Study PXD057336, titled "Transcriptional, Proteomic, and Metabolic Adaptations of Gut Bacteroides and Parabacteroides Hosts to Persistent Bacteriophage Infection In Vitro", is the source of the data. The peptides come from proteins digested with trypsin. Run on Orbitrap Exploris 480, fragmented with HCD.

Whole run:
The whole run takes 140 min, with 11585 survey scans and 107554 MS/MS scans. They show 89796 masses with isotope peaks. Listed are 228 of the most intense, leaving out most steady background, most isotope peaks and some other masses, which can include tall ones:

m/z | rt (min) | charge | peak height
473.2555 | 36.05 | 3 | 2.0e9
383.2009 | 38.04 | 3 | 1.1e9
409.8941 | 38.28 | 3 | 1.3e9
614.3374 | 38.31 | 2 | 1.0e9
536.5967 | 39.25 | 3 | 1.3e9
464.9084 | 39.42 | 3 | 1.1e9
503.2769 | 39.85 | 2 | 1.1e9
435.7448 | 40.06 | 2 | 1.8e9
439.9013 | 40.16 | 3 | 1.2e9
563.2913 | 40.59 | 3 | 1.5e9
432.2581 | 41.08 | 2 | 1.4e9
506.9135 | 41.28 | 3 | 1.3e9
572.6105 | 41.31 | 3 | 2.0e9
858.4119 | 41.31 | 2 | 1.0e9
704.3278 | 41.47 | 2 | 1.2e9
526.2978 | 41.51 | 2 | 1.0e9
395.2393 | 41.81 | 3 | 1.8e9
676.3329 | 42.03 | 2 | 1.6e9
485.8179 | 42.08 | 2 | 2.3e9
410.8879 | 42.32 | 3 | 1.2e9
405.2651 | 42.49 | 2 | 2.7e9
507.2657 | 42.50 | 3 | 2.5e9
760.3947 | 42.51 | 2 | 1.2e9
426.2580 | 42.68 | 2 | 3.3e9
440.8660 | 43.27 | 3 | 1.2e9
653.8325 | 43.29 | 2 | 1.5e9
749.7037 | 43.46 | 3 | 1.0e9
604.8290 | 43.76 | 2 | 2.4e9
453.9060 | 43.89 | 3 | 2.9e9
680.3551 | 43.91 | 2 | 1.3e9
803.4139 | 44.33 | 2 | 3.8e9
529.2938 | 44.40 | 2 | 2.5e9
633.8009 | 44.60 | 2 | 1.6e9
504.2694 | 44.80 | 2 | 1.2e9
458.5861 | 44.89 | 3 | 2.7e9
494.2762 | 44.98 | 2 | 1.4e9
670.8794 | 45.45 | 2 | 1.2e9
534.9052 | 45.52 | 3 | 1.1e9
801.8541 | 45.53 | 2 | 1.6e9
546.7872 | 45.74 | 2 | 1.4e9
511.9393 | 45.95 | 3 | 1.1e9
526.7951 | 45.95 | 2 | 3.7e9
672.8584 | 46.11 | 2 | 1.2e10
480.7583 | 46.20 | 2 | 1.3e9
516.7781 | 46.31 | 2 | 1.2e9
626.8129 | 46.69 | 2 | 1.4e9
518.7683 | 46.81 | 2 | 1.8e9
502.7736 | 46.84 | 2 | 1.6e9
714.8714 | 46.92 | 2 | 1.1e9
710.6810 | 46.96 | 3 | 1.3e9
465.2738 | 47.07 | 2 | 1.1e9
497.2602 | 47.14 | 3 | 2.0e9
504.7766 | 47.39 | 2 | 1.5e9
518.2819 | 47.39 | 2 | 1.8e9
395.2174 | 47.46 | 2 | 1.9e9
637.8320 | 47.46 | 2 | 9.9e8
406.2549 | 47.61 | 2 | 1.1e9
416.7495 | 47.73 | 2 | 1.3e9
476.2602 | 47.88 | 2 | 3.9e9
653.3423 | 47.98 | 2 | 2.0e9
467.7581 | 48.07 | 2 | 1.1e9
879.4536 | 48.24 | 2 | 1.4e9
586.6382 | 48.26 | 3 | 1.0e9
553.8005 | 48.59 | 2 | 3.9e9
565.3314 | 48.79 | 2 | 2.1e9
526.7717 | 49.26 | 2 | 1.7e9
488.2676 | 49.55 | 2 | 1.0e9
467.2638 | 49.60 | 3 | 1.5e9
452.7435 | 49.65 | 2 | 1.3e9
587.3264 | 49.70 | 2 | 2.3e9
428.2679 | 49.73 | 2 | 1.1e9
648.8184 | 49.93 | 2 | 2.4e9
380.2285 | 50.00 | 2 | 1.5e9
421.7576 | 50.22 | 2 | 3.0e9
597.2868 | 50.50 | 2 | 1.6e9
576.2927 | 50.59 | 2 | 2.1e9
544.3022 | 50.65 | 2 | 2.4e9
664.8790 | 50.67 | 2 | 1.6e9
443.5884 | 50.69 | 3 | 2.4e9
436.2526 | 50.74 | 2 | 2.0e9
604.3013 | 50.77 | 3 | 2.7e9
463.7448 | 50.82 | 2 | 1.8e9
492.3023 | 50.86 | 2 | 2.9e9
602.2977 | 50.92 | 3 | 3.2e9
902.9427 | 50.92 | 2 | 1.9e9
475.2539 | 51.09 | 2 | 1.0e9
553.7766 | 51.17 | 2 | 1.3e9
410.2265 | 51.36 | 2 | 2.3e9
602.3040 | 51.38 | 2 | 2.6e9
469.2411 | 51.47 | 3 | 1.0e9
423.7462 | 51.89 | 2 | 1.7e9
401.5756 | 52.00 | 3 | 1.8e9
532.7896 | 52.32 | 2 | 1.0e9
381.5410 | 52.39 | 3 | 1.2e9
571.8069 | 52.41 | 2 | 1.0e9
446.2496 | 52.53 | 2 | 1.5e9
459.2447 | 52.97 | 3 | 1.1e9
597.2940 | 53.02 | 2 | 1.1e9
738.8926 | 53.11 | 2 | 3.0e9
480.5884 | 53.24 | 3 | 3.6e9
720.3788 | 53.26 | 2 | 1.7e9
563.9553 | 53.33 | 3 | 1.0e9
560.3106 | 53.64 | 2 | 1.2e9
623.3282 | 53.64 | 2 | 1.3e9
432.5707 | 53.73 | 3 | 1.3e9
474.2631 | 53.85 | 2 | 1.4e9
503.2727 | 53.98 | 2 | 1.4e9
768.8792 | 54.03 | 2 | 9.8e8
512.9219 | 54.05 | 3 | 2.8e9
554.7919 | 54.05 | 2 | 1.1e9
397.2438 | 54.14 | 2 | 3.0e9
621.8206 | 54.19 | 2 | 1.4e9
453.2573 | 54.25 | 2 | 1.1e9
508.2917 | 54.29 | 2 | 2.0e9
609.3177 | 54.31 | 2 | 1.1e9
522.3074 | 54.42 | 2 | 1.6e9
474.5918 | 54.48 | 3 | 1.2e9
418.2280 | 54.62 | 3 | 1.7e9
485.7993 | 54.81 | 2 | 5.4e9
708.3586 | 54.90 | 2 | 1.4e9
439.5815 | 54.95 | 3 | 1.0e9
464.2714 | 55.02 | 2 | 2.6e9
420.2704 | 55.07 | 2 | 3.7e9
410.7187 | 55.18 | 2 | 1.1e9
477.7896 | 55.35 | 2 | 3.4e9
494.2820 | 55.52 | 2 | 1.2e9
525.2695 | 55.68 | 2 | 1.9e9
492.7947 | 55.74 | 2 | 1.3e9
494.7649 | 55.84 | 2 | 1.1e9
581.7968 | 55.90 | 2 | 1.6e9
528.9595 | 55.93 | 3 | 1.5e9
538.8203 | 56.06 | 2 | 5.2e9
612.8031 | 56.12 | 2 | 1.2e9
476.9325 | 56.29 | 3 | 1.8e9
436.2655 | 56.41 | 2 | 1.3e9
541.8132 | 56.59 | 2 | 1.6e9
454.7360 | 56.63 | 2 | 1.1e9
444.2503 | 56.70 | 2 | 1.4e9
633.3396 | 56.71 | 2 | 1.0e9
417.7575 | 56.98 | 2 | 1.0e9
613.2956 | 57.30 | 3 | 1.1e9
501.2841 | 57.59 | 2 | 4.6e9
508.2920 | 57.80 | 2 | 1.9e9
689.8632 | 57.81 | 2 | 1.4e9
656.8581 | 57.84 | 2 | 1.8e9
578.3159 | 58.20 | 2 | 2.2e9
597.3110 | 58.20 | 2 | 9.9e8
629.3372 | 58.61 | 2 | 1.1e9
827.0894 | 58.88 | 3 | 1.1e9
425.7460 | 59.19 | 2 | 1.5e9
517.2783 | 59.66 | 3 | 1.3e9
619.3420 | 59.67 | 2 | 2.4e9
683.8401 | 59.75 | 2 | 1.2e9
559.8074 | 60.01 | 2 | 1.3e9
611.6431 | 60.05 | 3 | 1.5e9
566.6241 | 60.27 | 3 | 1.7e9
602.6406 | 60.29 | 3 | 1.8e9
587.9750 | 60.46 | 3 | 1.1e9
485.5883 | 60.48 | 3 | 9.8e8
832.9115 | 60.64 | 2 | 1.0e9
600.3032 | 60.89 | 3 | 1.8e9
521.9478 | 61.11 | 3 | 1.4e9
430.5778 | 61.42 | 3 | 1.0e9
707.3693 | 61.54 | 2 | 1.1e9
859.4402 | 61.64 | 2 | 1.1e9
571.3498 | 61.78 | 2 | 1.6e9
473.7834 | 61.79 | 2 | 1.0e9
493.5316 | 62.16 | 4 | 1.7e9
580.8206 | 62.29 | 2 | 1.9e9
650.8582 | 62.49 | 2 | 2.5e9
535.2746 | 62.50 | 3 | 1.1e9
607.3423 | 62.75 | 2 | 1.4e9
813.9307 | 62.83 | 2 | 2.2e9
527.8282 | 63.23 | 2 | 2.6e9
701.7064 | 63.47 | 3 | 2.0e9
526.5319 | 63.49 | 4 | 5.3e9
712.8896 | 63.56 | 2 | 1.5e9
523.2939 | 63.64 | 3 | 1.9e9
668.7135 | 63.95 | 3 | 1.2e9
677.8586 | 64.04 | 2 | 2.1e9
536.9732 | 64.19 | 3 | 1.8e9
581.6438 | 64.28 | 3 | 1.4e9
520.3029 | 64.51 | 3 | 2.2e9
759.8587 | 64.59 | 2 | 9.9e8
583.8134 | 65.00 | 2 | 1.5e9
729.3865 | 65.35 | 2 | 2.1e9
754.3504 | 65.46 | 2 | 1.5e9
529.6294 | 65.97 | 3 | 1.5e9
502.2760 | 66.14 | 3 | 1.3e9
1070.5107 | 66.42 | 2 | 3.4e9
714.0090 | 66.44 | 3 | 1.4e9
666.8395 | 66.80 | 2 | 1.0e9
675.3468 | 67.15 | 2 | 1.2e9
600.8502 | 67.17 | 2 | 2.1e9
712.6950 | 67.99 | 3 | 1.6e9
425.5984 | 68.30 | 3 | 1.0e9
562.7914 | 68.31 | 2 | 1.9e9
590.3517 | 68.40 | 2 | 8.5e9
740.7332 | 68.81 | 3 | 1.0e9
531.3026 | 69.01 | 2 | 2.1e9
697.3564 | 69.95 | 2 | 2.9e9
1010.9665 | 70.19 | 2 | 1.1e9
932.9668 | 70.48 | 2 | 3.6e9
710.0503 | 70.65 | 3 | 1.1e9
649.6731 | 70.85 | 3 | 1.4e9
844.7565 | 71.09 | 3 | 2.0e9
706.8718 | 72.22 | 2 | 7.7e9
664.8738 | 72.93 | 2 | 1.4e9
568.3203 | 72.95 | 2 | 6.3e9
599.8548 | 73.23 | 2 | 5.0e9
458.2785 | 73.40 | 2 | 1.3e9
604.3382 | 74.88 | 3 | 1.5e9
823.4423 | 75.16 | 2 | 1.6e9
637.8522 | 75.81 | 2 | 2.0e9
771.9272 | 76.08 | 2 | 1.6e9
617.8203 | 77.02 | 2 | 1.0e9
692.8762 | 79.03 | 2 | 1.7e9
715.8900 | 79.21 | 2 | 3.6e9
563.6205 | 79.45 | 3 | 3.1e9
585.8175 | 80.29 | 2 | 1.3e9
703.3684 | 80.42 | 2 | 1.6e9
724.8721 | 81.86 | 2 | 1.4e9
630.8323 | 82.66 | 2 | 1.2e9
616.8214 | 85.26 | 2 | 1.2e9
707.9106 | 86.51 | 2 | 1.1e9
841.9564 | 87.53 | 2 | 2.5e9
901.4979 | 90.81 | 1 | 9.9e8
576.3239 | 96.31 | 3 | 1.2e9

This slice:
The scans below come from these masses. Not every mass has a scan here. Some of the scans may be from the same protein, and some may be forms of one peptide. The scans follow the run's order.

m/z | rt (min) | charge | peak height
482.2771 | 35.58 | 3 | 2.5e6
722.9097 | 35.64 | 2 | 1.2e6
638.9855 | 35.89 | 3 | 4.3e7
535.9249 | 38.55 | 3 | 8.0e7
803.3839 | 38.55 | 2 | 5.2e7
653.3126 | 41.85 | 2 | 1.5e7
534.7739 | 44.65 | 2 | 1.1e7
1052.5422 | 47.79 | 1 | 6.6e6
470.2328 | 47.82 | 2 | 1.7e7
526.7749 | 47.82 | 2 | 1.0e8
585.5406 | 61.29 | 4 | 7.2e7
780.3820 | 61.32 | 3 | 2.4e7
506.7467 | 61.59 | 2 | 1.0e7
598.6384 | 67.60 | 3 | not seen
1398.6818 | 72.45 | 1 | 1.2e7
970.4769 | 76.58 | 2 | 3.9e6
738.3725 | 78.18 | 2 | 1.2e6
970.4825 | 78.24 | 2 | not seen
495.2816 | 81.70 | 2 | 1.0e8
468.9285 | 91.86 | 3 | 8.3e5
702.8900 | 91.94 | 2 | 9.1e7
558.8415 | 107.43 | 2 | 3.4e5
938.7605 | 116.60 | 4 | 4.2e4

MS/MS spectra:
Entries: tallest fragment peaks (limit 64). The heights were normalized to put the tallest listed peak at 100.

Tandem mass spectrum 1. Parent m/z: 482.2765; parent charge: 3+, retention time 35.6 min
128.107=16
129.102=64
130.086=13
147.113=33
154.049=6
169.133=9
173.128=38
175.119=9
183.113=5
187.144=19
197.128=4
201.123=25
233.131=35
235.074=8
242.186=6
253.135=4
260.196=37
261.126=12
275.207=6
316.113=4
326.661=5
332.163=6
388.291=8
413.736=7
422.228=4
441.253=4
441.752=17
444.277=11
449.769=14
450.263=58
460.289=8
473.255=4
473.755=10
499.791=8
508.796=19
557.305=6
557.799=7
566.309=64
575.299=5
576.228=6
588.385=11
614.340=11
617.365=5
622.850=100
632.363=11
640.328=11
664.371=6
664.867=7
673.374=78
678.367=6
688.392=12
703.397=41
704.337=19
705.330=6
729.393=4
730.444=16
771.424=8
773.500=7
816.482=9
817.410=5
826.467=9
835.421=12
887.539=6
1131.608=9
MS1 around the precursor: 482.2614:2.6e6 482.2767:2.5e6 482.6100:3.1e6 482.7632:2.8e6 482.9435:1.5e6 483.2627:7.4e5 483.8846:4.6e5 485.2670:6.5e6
Candidates: {"VTIDENGKKTIAR": "almost certain"}
Fragment annotation:
173.128  a2
175.119  y1
183.113  b2-H2O
201.123  b2
444.277  y8^2
460.289  y4
499.791  y9-H2O^2
508.796  y9^2
557.305  y10-H2O^2
557.799  y10-NH3^2
566.309  y10^2
588.385  y5
614.340  y11-NH3^2
622.850  y11^2
664.371  y12-H2O^2
664.867  y12-NH3^2
673.374  y12^2
773.500  y7
887.539  y8
1131.608  y10

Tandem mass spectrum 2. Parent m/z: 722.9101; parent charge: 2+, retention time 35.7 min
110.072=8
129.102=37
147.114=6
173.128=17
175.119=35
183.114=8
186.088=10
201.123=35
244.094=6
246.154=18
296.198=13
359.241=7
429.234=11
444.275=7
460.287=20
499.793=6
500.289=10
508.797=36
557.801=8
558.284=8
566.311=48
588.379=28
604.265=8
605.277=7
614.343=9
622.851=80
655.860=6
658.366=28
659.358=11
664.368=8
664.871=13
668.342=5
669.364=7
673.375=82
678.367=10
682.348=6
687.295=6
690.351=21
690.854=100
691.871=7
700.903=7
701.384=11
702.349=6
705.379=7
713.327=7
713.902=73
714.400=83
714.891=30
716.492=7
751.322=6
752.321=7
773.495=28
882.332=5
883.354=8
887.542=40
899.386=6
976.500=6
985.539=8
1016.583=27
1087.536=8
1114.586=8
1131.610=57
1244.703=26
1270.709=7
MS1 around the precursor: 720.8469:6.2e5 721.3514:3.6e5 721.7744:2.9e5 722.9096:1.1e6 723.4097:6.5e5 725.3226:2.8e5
The same neutral mass as scan 1, at another charge and at about the same time. Recurring here: scan 1's y7, y8, y8^2, y9^2, y10, y10^2, y11^2 and y12^2.
Candidates: {"VTIDENGKKTIAR": "almost certain"}
Fragment annotation:
173.128  a2
175.119  y1
183.114  b2-H2O
201.123  b2
244.094  internal EN
246.154  y2
296.198  b3-H2O
359.241  y3
429.234  b4
444.275  y8^2
460.287  y4
499.793  y9-H2O^2
500.289  y9-NH3^2
508.797  y9^2
557.801  y10-NH3^2
558.284  b5
566.311  y10^2
588.379  y5
614.343  y11-NH3^2
622.851  y11^2
664.368  y12-H2O^2
664.871  y12-NH3^2
673.375  y12^2
713.902  prec-H2O^2
714.400  prec-NH3^2
773.495  y7
887.542  y8
985.539  b9
1016.583  y9
1114.586  y10-NH3
1131.610  y10
1244.703  y11
1270.709  b12

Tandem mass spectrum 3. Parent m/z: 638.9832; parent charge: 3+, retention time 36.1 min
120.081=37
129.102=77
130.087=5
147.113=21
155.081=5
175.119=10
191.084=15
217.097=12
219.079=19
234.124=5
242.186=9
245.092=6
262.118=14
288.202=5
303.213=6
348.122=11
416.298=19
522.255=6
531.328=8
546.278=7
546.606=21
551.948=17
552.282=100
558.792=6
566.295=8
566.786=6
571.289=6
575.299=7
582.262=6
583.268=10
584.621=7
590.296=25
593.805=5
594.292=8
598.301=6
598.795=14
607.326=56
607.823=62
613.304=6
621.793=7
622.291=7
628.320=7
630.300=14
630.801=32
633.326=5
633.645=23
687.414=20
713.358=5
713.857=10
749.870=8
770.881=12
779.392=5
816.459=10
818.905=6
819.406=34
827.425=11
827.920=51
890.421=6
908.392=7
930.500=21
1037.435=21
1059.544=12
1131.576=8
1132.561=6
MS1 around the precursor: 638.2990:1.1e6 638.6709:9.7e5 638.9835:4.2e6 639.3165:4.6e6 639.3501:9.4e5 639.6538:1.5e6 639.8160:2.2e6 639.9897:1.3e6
Candidates: {"TTTGKGYPADYTLEELR": "more likely than not"}
Fragment annotation:
175.119  y1
288.202  y2
546.278  b6
713.857  y12^2
749.870  b14^2

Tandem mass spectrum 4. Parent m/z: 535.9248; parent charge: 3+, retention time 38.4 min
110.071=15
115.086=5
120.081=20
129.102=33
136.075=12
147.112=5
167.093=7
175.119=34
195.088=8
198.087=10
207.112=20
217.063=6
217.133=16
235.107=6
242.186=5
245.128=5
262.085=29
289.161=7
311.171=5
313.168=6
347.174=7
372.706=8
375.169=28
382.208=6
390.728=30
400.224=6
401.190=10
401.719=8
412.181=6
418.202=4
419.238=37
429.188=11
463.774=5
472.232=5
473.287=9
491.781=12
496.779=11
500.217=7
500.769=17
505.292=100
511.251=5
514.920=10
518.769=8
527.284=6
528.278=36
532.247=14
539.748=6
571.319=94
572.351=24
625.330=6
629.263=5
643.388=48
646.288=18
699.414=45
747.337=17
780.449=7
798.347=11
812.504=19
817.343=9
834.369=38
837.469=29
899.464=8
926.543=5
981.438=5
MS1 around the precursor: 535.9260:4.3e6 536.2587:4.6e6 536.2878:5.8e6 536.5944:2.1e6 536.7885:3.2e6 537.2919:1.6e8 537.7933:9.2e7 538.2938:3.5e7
Candidates: {"GDKVQPFSTNNENR": "almost certain"}
Fragment annotation:
120.081  F immonium
175.119  y1
289.161  y2
313.168  b6^2
382.208  b4-H2O
418.202  y3
472.232  b9-NH3^2
511.251  b5-NH3
528.278  b5
532.247  y4
539.748  y9^2
625.330  b6
629.263  y5-NH3
646.288  y5
747.337  y6
817.343  y7-NH3
834.369  y7
981.438  y8
Likely also present: AYGHAVNLAR (2+, m/z 536.29): b2 235.107, b4 429.188, y5 572.351, y6 643.388, y7 780.449, y8 837.469

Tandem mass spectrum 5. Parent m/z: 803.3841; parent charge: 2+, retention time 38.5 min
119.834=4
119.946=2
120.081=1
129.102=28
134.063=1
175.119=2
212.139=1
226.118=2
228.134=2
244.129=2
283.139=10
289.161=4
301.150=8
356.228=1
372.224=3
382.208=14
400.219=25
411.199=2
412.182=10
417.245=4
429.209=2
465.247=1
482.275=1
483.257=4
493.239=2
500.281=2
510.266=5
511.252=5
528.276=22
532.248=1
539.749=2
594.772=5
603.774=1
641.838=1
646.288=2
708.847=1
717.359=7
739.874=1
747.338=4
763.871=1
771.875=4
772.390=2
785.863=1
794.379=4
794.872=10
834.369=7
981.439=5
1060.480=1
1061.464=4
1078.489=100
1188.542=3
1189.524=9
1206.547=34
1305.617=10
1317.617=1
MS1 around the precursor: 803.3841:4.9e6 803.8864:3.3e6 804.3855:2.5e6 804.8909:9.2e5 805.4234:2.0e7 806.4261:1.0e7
The same neutral mass as scan 4, in a different charge state and at about the same time. Shared peaks include that scan's y1, y2, y4, y5, y6, y7, y8 and y9^2.
Candidates: {"GDKVQPFSTNNENR": "almost certain"}
Fragment annotation:
120.081  F immonium
175.119  y1
226.118  internal QP
228.134  internal VQ
244.129  internal DK
283.139  b3-H2O
289.161  y2
301.150  b3
356.228  internal KVQ
372.224  a4
382.208  b4-H2O
400.219  b4
500.281  a5
510.266  b5-H2O
511.252  b5-NH3
528.276  b5
532.248  y4
539.749  y9^2
594.772  y10-H2O^2
603.774  y10^2
646.288  y5
708.847  y12-NH3^2
717.359  y12^2
747.338  y6
772.390  b7
794.379  prec-H2O^2
794.872  prec-NH3^2
834.369  y7
981.439  y8
1060.480  y9-H2O
1061.464  y9-NH3
1078.489  y9
1189.524  y10-NH3
1206.547  y10
1305.617  y11

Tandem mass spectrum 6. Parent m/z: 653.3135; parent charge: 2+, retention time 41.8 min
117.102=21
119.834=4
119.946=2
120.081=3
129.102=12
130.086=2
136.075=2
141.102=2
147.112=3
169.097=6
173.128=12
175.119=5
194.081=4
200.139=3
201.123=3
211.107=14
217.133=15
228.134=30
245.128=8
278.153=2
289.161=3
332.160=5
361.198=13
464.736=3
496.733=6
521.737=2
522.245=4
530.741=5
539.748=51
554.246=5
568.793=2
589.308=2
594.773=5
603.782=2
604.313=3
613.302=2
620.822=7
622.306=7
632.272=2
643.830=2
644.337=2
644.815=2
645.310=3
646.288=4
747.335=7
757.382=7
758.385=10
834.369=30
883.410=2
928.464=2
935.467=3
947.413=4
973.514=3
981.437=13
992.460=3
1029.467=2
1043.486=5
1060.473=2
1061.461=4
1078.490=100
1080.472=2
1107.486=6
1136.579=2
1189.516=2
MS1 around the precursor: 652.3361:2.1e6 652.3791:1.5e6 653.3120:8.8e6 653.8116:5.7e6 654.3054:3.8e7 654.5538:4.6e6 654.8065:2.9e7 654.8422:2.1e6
Relative to scan 4, the neutral mass is about 300.14 Da lighter. The peaks in common include that scan's y1, y2, y5, y6, y7, y8 and y9^2. Shifted by that mass: scan 4's b5 to 228.134 (b2 here).
Candidates: {"VQPFSTNNENR": "almost certain"}
Fragment annotation:
120.081  F immonium
175.119  y1
200.139  a2
211.107  b2-NH3
217.133  internal PF-CO
228.134  b2
245.128  internal PF
289.161  y2
332.160  internal PFS
530.741  y9-H2O^2
539.748  y9^2
594.773  y10-H2O^2
603.782  y10^2
646.288  y5
747.335  y6
834.369  y7
981.437  y8
1060.473  y9-H2O
1061.461  y9-NH3
1078.490  y9
1189.516  y10-NH3

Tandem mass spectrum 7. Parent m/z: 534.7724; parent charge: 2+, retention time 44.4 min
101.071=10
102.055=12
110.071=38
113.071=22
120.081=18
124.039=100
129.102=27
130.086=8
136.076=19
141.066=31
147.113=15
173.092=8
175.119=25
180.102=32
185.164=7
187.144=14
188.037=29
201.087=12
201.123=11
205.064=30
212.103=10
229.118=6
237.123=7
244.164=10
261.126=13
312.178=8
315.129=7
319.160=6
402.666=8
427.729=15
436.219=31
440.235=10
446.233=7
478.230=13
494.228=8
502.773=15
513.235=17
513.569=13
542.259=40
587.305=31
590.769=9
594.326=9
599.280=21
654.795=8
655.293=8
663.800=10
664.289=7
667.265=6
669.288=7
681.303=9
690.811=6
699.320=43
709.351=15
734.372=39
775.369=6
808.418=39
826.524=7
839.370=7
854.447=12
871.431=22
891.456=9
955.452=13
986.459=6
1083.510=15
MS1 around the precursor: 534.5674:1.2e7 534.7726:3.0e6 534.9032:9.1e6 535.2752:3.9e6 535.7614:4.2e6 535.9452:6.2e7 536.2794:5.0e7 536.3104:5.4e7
Candidates: {"IM(ox)VDFKGDK": "highly likely"}
Fragment annotation:
120.081  F immonium
129.102  y1-H2O
130.086  y1-NH3
147.113  y1
261.126  b2
319.160  y3
446.233  y8-CH4SO^2
478.230  y8^2
502.773  prec-CH4SO^2
594.326  y5
709.351  y6
808.418  y7
891.456  y8-CH4SO
955.452  y8
Likely also present: GM(ox)AENPDHFFQHR (3+, m/z 534.57): y1 175.119, b2 205.064, y2 312.178, y3 440.235, y4 587.305, y5 734.372, y6 871.431, y7 986.459, y8 1083.510

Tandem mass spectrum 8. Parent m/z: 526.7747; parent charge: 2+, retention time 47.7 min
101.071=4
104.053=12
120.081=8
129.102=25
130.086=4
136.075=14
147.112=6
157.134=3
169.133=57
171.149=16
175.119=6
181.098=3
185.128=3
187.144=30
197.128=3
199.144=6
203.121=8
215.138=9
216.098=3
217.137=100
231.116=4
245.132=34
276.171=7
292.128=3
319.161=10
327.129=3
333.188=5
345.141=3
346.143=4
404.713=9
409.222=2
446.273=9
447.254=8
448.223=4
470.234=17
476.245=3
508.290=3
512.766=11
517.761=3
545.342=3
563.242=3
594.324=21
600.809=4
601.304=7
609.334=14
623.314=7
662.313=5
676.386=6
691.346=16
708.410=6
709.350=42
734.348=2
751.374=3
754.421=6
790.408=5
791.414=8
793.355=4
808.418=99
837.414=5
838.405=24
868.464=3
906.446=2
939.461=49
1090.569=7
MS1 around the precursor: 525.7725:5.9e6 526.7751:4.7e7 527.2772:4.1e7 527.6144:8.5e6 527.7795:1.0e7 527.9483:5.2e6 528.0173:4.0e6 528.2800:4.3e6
Against scan 7, the neutral mass is about 16.00 Da lighter. The peaks in common include that scan's y1, y3, y5, y6 and y7. Moved by the same mass, divided by the ion's charge: that scan's b2 to 245.132, y8 to 939.461, y8^2 to 470.234.
Candidates: {"IMVDFKGDK": "almost certain"}
Fragment annotation:
104.053  M immonium
120.081  F immonium
129.102  y1-H2O
130.086  y1-NH3
147.112  y1
203.121  internal MV-CO
217.137  a2
231.116  internal MV
245.132  b2
276.171  internal FK
319.161  y3
346.143  internal MVD
404.713  y7^2
447.254  y4
470.234  y8^2
594.324  y5
691.346  y6-H2O
709.350  y6
790.408  y7-H2O
791.414  b7
808.418  y7
906.446  b8
939.461  y8
Likely also present: VVYQGNKDMVITGR (3+, m/z 527.28): y1 175.119, b2 199.144, y3 333.188, y4 446.273, y5 545.342, y10 1090.569

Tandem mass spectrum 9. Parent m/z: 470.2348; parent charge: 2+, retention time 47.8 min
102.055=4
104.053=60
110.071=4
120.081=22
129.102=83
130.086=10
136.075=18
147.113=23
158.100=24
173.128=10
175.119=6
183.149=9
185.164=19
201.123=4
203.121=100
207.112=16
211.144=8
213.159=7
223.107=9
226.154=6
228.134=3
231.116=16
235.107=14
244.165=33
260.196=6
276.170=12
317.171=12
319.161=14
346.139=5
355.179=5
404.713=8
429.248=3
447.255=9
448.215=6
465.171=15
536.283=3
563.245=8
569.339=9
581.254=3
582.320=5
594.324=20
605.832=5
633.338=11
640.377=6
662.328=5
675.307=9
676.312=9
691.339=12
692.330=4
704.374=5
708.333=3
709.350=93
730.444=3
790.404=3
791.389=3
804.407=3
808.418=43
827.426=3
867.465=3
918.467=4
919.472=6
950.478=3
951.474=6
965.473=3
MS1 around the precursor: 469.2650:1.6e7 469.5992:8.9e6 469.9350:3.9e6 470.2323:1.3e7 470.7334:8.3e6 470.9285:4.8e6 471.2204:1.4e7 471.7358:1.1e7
Compared with scan 8, this peptide measures about 113.08 Da lighter. The two peak together, so the shorter may have broken off the longer in the ion source. Recurring here: that scan's y1, y3, y4, y5, y6, y7 and y7^2.
Candidates: {"MVDFKGDK": "almost certain"}
Fragment annotation:
104.053  M immonium
120.081  F immonium
129.102  y1-H2O
130.086  y1-NH3
147.113  y1
203.121  a2
231.116  b2
276.170  internal FK
319.161  y3
346.139  b3
355.179  y6^2
404.713  y7^2
429.248  y4-H2O
447.255  y4
448.215  internal DFKG
594.324  y5
691.339  y6-H2O
692.330  y6-NH3
709.350  y6
790.404  y7-H2O
791.389  y7-NH3
808.418  y7

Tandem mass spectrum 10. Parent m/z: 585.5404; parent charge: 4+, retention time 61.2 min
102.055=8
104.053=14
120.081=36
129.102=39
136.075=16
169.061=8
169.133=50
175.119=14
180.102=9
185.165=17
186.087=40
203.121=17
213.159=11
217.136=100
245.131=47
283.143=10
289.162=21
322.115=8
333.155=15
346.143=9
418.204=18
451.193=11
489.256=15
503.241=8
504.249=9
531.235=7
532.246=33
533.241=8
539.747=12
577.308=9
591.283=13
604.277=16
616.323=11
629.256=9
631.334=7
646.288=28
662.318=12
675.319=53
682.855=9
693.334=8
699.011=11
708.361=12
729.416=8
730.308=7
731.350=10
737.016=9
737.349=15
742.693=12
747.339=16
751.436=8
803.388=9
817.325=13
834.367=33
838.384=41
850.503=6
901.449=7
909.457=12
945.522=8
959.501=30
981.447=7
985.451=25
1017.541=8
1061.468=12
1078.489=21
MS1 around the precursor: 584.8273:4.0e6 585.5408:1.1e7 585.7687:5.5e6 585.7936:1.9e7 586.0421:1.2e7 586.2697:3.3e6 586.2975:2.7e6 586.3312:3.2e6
Relative to scan 5, this peptide measures about 733.38 Da heavier. Shared peaks include that scan's y2, y4, y5, y6, y7, y8, y9 and y9^2.
Candidates: {"IMVDFKGDKVQPFSTNNENR": "almost certain"}
Fragment annotation:
102.055  E immonium
104.053  M immonium
120.081  F immonium
175.119  y1
217.136  a2
245.131  b2
289.162  y2
346.143  internal MVD
418.204  y3
531.235  y9-NH3^2
532.246  y4
539.747  y9^2
629.256  y5-NH3
631.334  b11^2
646.288  y5
699.011  y18^3
708.361  y12-H2O^2
730.308  y6-NH3
742.693  y19^3
747.339  y6
803.388  y14^2
834.367  y7
981.447  y8
1061.468  y9-NH3
1078.489  y9
Likely also present: ANFYADGAWR (2+, m/z 585.77): b2 186.087, b3 333.155, y4 489.256, y6 675.319, y7 838.384, y8 985.451

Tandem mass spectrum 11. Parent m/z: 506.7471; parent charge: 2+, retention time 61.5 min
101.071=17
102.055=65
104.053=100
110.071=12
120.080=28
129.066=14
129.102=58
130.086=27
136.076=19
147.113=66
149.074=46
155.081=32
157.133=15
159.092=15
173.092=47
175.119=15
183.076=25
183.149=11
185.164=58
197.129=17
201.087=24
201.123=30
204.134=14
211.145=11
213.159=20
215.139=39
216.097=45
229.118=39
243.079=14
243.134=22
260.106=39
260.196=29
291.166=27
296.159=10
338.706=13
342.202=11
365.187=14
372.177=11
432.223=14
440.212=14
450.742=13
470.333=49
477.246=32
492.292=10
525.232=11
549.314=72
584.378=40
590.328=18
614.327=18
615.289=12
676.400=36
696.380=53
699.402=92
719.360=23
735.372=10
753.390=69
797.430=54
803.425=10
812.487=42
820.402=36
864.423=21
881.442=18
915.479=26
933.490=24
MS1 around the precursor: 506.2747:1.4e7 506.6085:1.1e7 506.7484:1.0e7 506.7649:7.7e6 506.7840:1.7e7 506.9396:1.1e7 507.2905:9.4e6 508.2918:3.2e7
Candidates: {"MQYLWSGK": "almost certain"}
Fragment annotation:
101.071  Q immonium
104.053  M immonium
129.102  y1-H2O
130.086  y1-NH3
136.076  Y immonium
147.113  y1
159.092  W immonium
204.134  y2
243.079  b2-NH3
260.106  b2
291.166  y3
432.223  y7-H2O^2
477.246  y4
590.328  y5
753.390  y6
864.423  y7-NH3
881.442  y7
Likely also present: TNTFGAVFR (2+, m/z 506.76): y1 175.119, b2 216.097, y4 492.292, y5 549.314, y6 696.380, y7 797.430

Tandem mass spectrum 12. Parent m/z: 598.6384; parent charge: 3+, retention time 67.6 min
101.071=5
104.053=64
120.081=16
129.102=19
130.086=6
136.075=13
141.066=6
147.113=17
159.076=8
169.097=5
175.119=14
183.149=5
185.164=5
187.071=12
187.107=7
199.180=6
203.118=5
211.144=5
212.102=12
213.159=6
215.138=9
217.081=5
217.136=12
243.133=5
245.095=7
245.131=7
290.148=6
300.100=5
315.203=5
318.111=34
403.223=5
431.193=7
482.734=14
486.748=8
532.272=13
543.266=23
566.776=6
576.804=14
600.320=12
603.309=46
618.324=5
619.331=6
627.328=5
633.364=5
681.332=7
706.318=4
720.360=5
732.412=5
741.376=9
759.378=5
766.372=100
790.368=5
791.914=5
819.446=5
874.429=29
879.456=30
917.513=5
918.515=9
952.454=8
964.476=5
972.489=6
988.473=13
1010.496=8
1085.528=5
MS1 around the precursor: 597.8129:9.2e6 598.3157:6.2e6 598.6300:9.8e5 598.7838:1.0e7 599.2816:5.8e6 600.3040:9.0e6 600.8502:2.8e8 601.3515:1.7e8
Candidates: no reliable match
Some peaks fit a peptide that may have been co-isolated: ADMLYAEIDR (2+, m/z 598.78): y1 175.119, b2 187.071, y2 290.148, b3 318.111, b4 431.193, y4 532.272, y5 603.309, y6 766.372, y7 879.456, y8 1010.496

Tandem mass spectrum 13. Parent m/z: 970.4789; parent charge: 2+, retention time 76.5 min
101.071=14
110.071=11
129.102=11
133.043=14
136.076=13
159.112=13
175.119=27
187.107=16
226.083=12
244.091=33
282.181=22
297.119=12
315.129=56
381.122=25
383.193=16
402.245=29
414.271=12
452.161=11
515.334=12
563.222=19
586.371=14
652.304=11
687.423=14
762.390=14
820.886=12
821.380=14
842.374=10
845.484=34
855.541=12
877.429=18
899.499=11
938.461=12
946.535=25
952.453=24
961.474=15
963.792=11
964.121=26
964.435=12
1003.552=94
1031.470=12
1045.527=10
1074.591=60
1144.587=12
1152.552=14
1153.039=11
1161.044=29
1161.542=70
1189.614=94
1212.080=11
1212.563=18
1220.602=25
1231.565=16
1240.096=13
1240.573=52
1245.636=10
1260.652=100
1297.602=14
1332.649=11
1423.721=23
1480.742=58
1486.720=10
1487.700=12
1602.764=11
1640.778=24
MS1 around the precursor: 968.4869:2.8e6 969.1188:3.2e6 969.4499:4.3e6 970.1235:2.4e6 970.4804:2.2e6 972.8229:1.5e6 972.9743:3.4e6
Candidates: {"VSIC(cam)GYADAGTGTTAINLR": "almost certain"}
Fragment annotation:
133.043  C(cam) immonium
136.076  Y immonium
159.112  a2
175.119  y1
187.107  b2
244.091  internal DAG
282.181  b3-H2O
315.129  internal ADAG
381.122  internal C(cam)GY
402.245  y3
452.161  internal C(cam)GYA
515.334  y4
586.371  y5
687.423  y6
820.886  y16^2
821.380  y16^2 13C
845.484  y8
877.429  y17^2
946.535  y9
961.474  prec-H2O^2
1003.552  y10
1074.591  y11
1189.614  y12
1260.652  y13
1423.721  y14
1480.742  y15
1640.778  y16

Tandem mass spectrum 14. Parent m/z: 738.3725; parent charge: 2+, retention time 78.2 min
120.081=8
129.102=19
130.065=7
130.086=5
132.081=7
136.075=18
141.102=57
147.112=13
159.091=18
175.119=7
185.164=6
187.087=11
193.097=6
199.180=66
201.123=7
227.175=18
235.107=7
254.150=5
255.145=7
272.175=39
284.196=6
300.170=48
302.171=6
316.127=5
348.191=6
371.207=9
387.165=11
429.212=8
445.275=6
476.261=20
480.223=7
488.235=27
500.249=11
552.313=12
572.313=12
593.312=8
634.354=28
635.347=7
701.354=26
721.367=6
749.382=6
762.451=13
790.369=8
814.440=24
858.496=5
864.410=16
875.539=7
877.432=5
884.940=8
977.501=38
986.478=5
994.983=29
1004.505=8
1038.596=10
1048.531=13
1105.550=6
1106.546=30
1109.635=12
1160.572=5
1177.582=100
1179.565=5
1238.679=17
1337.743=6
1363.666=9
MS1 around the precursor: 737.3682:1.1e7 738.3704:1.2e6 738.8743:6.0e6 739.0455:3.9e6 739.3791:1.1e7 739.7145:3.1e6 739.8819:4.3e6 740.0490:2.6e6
Candidates: no reliable match
Some peaks fit a peptide that may have been co-isolated: IIGYDDNSVEAYIKPQYVK (3+, m/z 739.04): y1 147.112, b2 227.175, b3 284.196, y5 634.354, y6 762.451, y7 875.539, y8 1038.596, y9 1109.635, y10 1238.679, y11 1337.743

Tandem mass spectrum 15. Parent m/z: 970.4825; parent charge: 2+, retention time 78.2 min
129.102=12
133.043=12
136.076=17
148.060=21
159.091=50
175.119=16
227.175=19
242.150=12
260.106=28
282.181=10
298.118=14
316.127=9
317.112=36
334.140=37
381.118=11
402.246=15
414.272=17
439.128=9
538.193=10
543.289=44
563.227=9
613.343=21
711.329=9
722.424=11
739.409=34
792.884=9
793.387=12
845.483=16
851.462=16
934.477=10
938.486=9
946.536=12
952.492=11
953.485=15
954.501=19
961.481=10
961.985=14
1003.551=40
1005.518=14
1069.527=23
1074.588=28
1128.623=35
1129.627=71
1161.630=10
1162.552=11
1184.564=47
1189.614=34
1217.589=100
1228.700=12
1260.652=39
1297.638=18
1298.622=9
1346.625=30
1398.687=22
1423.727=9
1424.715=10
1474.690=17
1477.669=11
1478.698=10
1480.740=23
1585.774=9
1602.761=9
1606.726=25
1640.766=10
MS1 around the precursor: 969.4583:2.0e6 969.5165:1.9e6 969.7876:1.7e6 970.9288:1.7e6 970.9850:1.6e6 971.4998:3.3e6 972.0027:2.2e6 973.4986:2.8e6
The same precursor as scan 13, but 2 min later. Recurring here: scan 13's y9, y10, y11, y12, y13, y14, y15 and y16.
Candidates: {"VSIC(cam)GYADAGTGTTAINLR": "almost certain"}
Fragment annotation:
133.043  C(cam) immonium
136.076  Y immonium
175.119  y1
282.181  b3-H2O
402.246  y3
845.483  y8
946.536  y9
961.481  prec-H2O^2
961.985  prec-H2O^2 13C
1003.551  y10
1074.588  y11
1189.614  y12
1260.652  y13
1423.727  y14
1480.740  y15
1640.766  y16
Likely also present: LVSGWTIDDSQPVPEAAR (2+, m/z 970.99): b5 543.289, y7 739.409, y9 954.501, y10 1069.527, y12 1297.638, b13 1398.687

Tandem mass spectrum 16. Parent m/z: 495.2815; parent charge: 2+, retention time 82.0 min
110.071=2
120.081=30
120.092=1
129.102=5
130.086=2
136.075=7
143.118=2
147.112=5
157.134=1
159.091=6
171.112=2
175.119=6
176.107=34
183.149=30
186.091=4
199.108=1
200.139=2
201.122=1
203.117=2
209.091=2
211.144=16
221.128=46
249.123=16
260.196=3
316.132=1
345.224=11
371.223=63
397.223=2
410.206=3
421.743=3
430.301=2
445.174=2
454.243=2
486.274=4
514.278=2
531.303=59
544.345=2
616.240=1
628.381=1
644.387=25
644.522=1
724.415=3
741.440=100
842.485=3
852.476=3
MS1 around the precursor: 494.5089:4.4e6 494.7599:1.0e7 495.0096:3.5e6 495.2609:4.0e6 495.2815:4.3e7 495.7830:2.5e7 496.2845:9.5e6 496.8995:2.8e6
Candidates: {"FTPLWGIR": "almost certain"}
Fragment annotation:
120.081  F immonium
143.118  internal GI-CO
159.091  W immonium
171.112  internal GI
175.119  y1
183.149  internal PL-CO
199.108  internal TP
211.144  internal PL
221.128  a2
249.123  b2
345.224  y3
371.223  y6^2
397.223  internal PLW
421.743  y7^2
454.243  internal PLWG
486.274  prec-H2O^2
514.278  y4-NH3
531.303  y4
644.387  y5
724.415  y6-NH3
741.440  y6
842.485  y7

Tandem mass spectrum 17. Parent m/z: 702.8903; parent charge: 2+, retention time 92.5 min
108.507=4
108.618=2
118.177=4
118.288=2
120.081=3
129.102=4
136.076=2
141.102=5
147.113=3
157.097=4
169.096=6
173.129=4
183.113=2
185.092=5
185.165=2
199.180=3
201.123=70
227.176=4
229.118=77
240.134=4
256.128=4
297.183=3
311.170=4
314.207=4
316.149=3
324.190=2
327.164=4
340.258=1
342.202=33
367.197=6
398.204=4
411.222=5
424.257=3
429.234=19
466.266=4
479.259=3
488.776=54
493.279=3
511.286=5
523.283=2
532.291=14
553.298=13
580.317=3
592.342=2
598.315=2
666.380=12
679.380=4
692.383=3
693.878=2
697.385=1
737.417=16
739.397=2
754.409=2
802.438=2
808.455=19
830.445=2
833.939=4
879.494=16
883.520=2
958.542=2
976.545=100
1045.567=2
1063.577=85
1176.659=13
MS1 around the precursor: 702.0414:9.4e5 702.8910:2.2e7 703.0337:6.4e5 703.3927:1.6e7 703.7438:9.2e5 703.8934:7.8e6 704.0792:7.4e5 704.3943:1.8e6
Candidates: {"DLISPAAALSVGYK": "almost certain"}
Fragment annotation:
129.102  y1-H2O
136.076  Y immonium
141.102  internal PA-CO
147.113  y1
157.097  internal VG
169.096  internal PA
185.092  internal SP
199.180  internal LI-CO
201.123  a2
227.176  internal LI
229.118  b2
240.134  internal PAA
256.128  internal SPA
311.170  internal PAAA
314.207  a3
324.190  b3-H2O
327.164  internal SPAA
342.202  b3
367.197  y3
411.222  b4-H2O
424.257  internal PAAAL
429.234  b4
466.266  y4
488.776  y10^2
511.286  internal PAAALS
523.283  y11-H2O^2
532.291  y11^2
553.298  y5
580.317  y12-NH3^2
666.380  y6
693.878  prec-H2O^2
737.417  y7
739.397  b8
808.455  y8
879.494  y9
958.542  y10-H2O
976.545  y10
1045.567  y11-H2O
1063.577  y11
1176.659  y12

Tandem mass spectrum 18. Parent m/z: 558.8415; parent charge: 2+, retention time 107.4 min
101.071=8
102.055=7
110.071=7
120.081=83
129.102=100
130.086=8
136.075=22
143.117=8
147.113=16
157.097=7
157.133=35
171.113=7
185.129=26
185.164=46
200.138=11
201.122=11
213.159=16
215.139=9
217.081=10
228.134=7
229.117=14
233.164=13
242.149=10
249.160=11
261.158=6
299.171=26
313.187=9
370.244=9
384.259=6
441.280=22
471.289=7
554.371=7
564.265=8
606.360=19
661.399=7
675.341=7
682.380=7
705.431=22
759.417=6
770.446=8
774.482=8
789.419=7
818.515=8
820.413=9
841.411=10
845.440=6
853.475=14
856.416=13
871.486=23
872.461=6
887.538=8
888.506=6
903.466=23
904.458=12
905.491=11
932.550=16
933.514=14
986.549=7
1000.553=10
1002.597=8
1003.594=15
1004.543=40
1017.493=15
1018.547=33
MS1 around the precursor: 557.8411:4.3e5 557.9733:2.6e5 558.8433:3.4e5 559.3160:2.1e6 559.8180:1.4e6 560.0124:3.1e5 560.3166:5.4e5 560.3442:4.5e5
Candidates: {"IANLVAFLQK": "almost certain"}
Fragment annotation:
101.071  Q immonium
120.081  F immonium
129.102  y1-H2O
130.086  y1-NH3
147.113  y1
157.133  a2
185.129  b2
299.171  b3
370.244  y3-H2O
606.360  y5
705.431  y6
818.515  y7
932.550  y8
1003.594  y9

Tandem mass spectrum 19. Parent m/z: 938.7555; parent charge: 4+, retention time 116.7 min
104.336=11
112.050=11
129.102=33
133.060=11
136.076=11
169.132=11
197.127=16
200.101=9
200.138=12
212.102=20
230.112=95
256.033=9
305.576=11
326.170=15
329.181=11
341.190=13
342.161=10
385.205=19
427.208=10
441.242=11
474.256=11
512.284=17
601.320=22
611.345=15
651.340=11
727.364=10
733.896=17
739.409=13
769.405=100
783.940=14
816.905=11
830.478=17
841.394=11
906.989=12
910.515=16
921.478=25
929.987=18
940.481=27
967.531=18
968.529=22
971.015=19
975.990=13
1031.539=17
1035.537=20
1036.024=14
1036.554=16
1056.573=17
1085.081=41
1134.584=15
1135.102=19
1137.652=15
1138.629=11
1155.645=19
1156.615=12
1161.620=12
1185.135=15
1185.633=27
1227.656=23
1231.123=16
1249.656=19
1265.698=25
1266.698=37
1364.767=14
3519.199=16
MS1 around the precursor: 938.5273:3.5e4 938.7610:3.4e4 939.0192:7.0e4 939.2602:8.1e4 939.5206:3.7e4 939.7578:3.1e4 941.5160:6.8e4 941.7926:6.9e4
Candidates: {"AKPVVAYTPEVVETVVEVQQETKPVYVPAPVEEK": "highly likely"}
Fragment annotation:
129.102  y1-H2O
136.076  Y immonium
200.138  b2
326.170  internal PEV
385.205  y7^2
601.320  y5
733.896  b14-H2O^2
769.405  y7
830.478  b8
910.515  b9-NH3
921.478  y16^2
971.015  y17^2
1031.539  y9
1035.537  y18^2
1056.573  b10
1085.081  y19^2
1138.629  b11-NH3
1155.645  b11
1185.135  y21^2
1185.633  y21^2 13C
1227.656  y11
1249.656  y22^2
Likely also present: GAAIGAAVGAAVGTGAGVAIGHK (2+, m/z 938.53): b3 200.101, b6 441.242, b7 512.284, b10 739.409, y11 967.531, y15 1265.698, y16 1364.767

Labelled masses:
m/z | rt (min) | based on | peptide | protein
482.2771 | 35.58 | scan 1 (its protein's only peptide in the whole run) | VTIDENGKKTIAR | rplX (rests on one peptide)
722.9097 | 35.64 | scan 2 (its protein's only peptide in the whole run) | VTIDENGKKTIAR | rplX (rests on one peptide)
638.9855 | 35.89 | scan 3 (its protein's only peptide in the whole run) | TTTGKGYPADYTLEELR (uncertain) | Glycerophosphodiester phosphodiesterase (A0A1Y4VS80), if the peptide is right (rests on one peptide)
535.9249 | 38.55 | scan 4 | GDKVQPFSTNNENR | OmpA family protein (A0A415AQN5)
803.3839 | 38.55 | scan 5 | GDKVQPFSTNNENR | OmpA family protein (A0A415AQN5)
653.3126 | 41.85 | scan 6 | VQPFSTNNENR | OmpA family protein (A0A415AQN5)
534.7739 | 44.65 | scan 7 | IM(ox)VDFKGDK | OmpA family protein (A0A415AQN5)
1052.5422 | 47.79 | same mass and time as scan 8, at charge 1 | IMVDFKGDK | OmpA family protein (A0A415AQN5)
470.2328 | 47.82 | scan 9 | MVDFKGDK | OmpA family protein (A0A415AQN5)
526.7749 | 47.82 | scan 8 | IMVDFKGDK | OmpA family protein (A0A415AQN5)
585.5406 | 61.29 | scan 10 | IMVDFKGDKVQPFSTNNENR | OmpA family protein (A0A415AQN5)
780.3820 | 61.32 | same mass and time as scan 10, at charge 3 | IMVDFKGDKVQPFSTNNENR | OmpA family protein (A0A415AQN5)
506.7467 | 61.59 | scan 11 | MQYLWSGK | OmpA family protein (A0A415AQN5)
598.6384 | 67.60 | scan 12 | no label | -
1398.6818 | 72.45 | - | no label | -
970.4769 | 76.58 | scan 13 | VSIC(cam)GYADAGTGTTAINLR | OmpA family protein (A0A415AQN5)
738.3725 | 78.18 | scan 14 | no label | -
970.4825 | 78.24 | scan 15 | VSIC(cam)GYADAGTGTTAINLR | OmpA family protein (A0A415AQN5)
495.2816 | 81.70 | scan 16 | FTPLWGIR | OmpA family protein (A0A415AQN5)
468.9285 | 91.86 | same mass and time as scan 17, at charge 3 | DLISPAAALSVGYK | OmpA family protein (A0A415AQN5)
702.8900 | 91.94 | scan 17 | DLISPAAALSVGYK | OmpA family protein (A0A415AQN5)
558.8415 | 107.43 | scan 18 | IANLVAFLQK | OmpA family protein (A0A415AQN5)
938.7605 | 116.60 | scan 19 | AKPVVAYTPEVVETVVEVQQETKPVYVPAPVEEK | OmpA family protein (A0A415AQN5)

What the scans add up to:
- Scans 4, 5, 6, 7, 8, 9, 10, 11, 13, 15, 16, 17, 18 and 19: 11 peptides of OmpA family protein (EAJ06_11095, A0A415AQN5, Bacteroides intestinalis). These scans cover residues 61-82, 158-165, 229-262, 290-299, 305-323 and 346-365 of its 372 residues.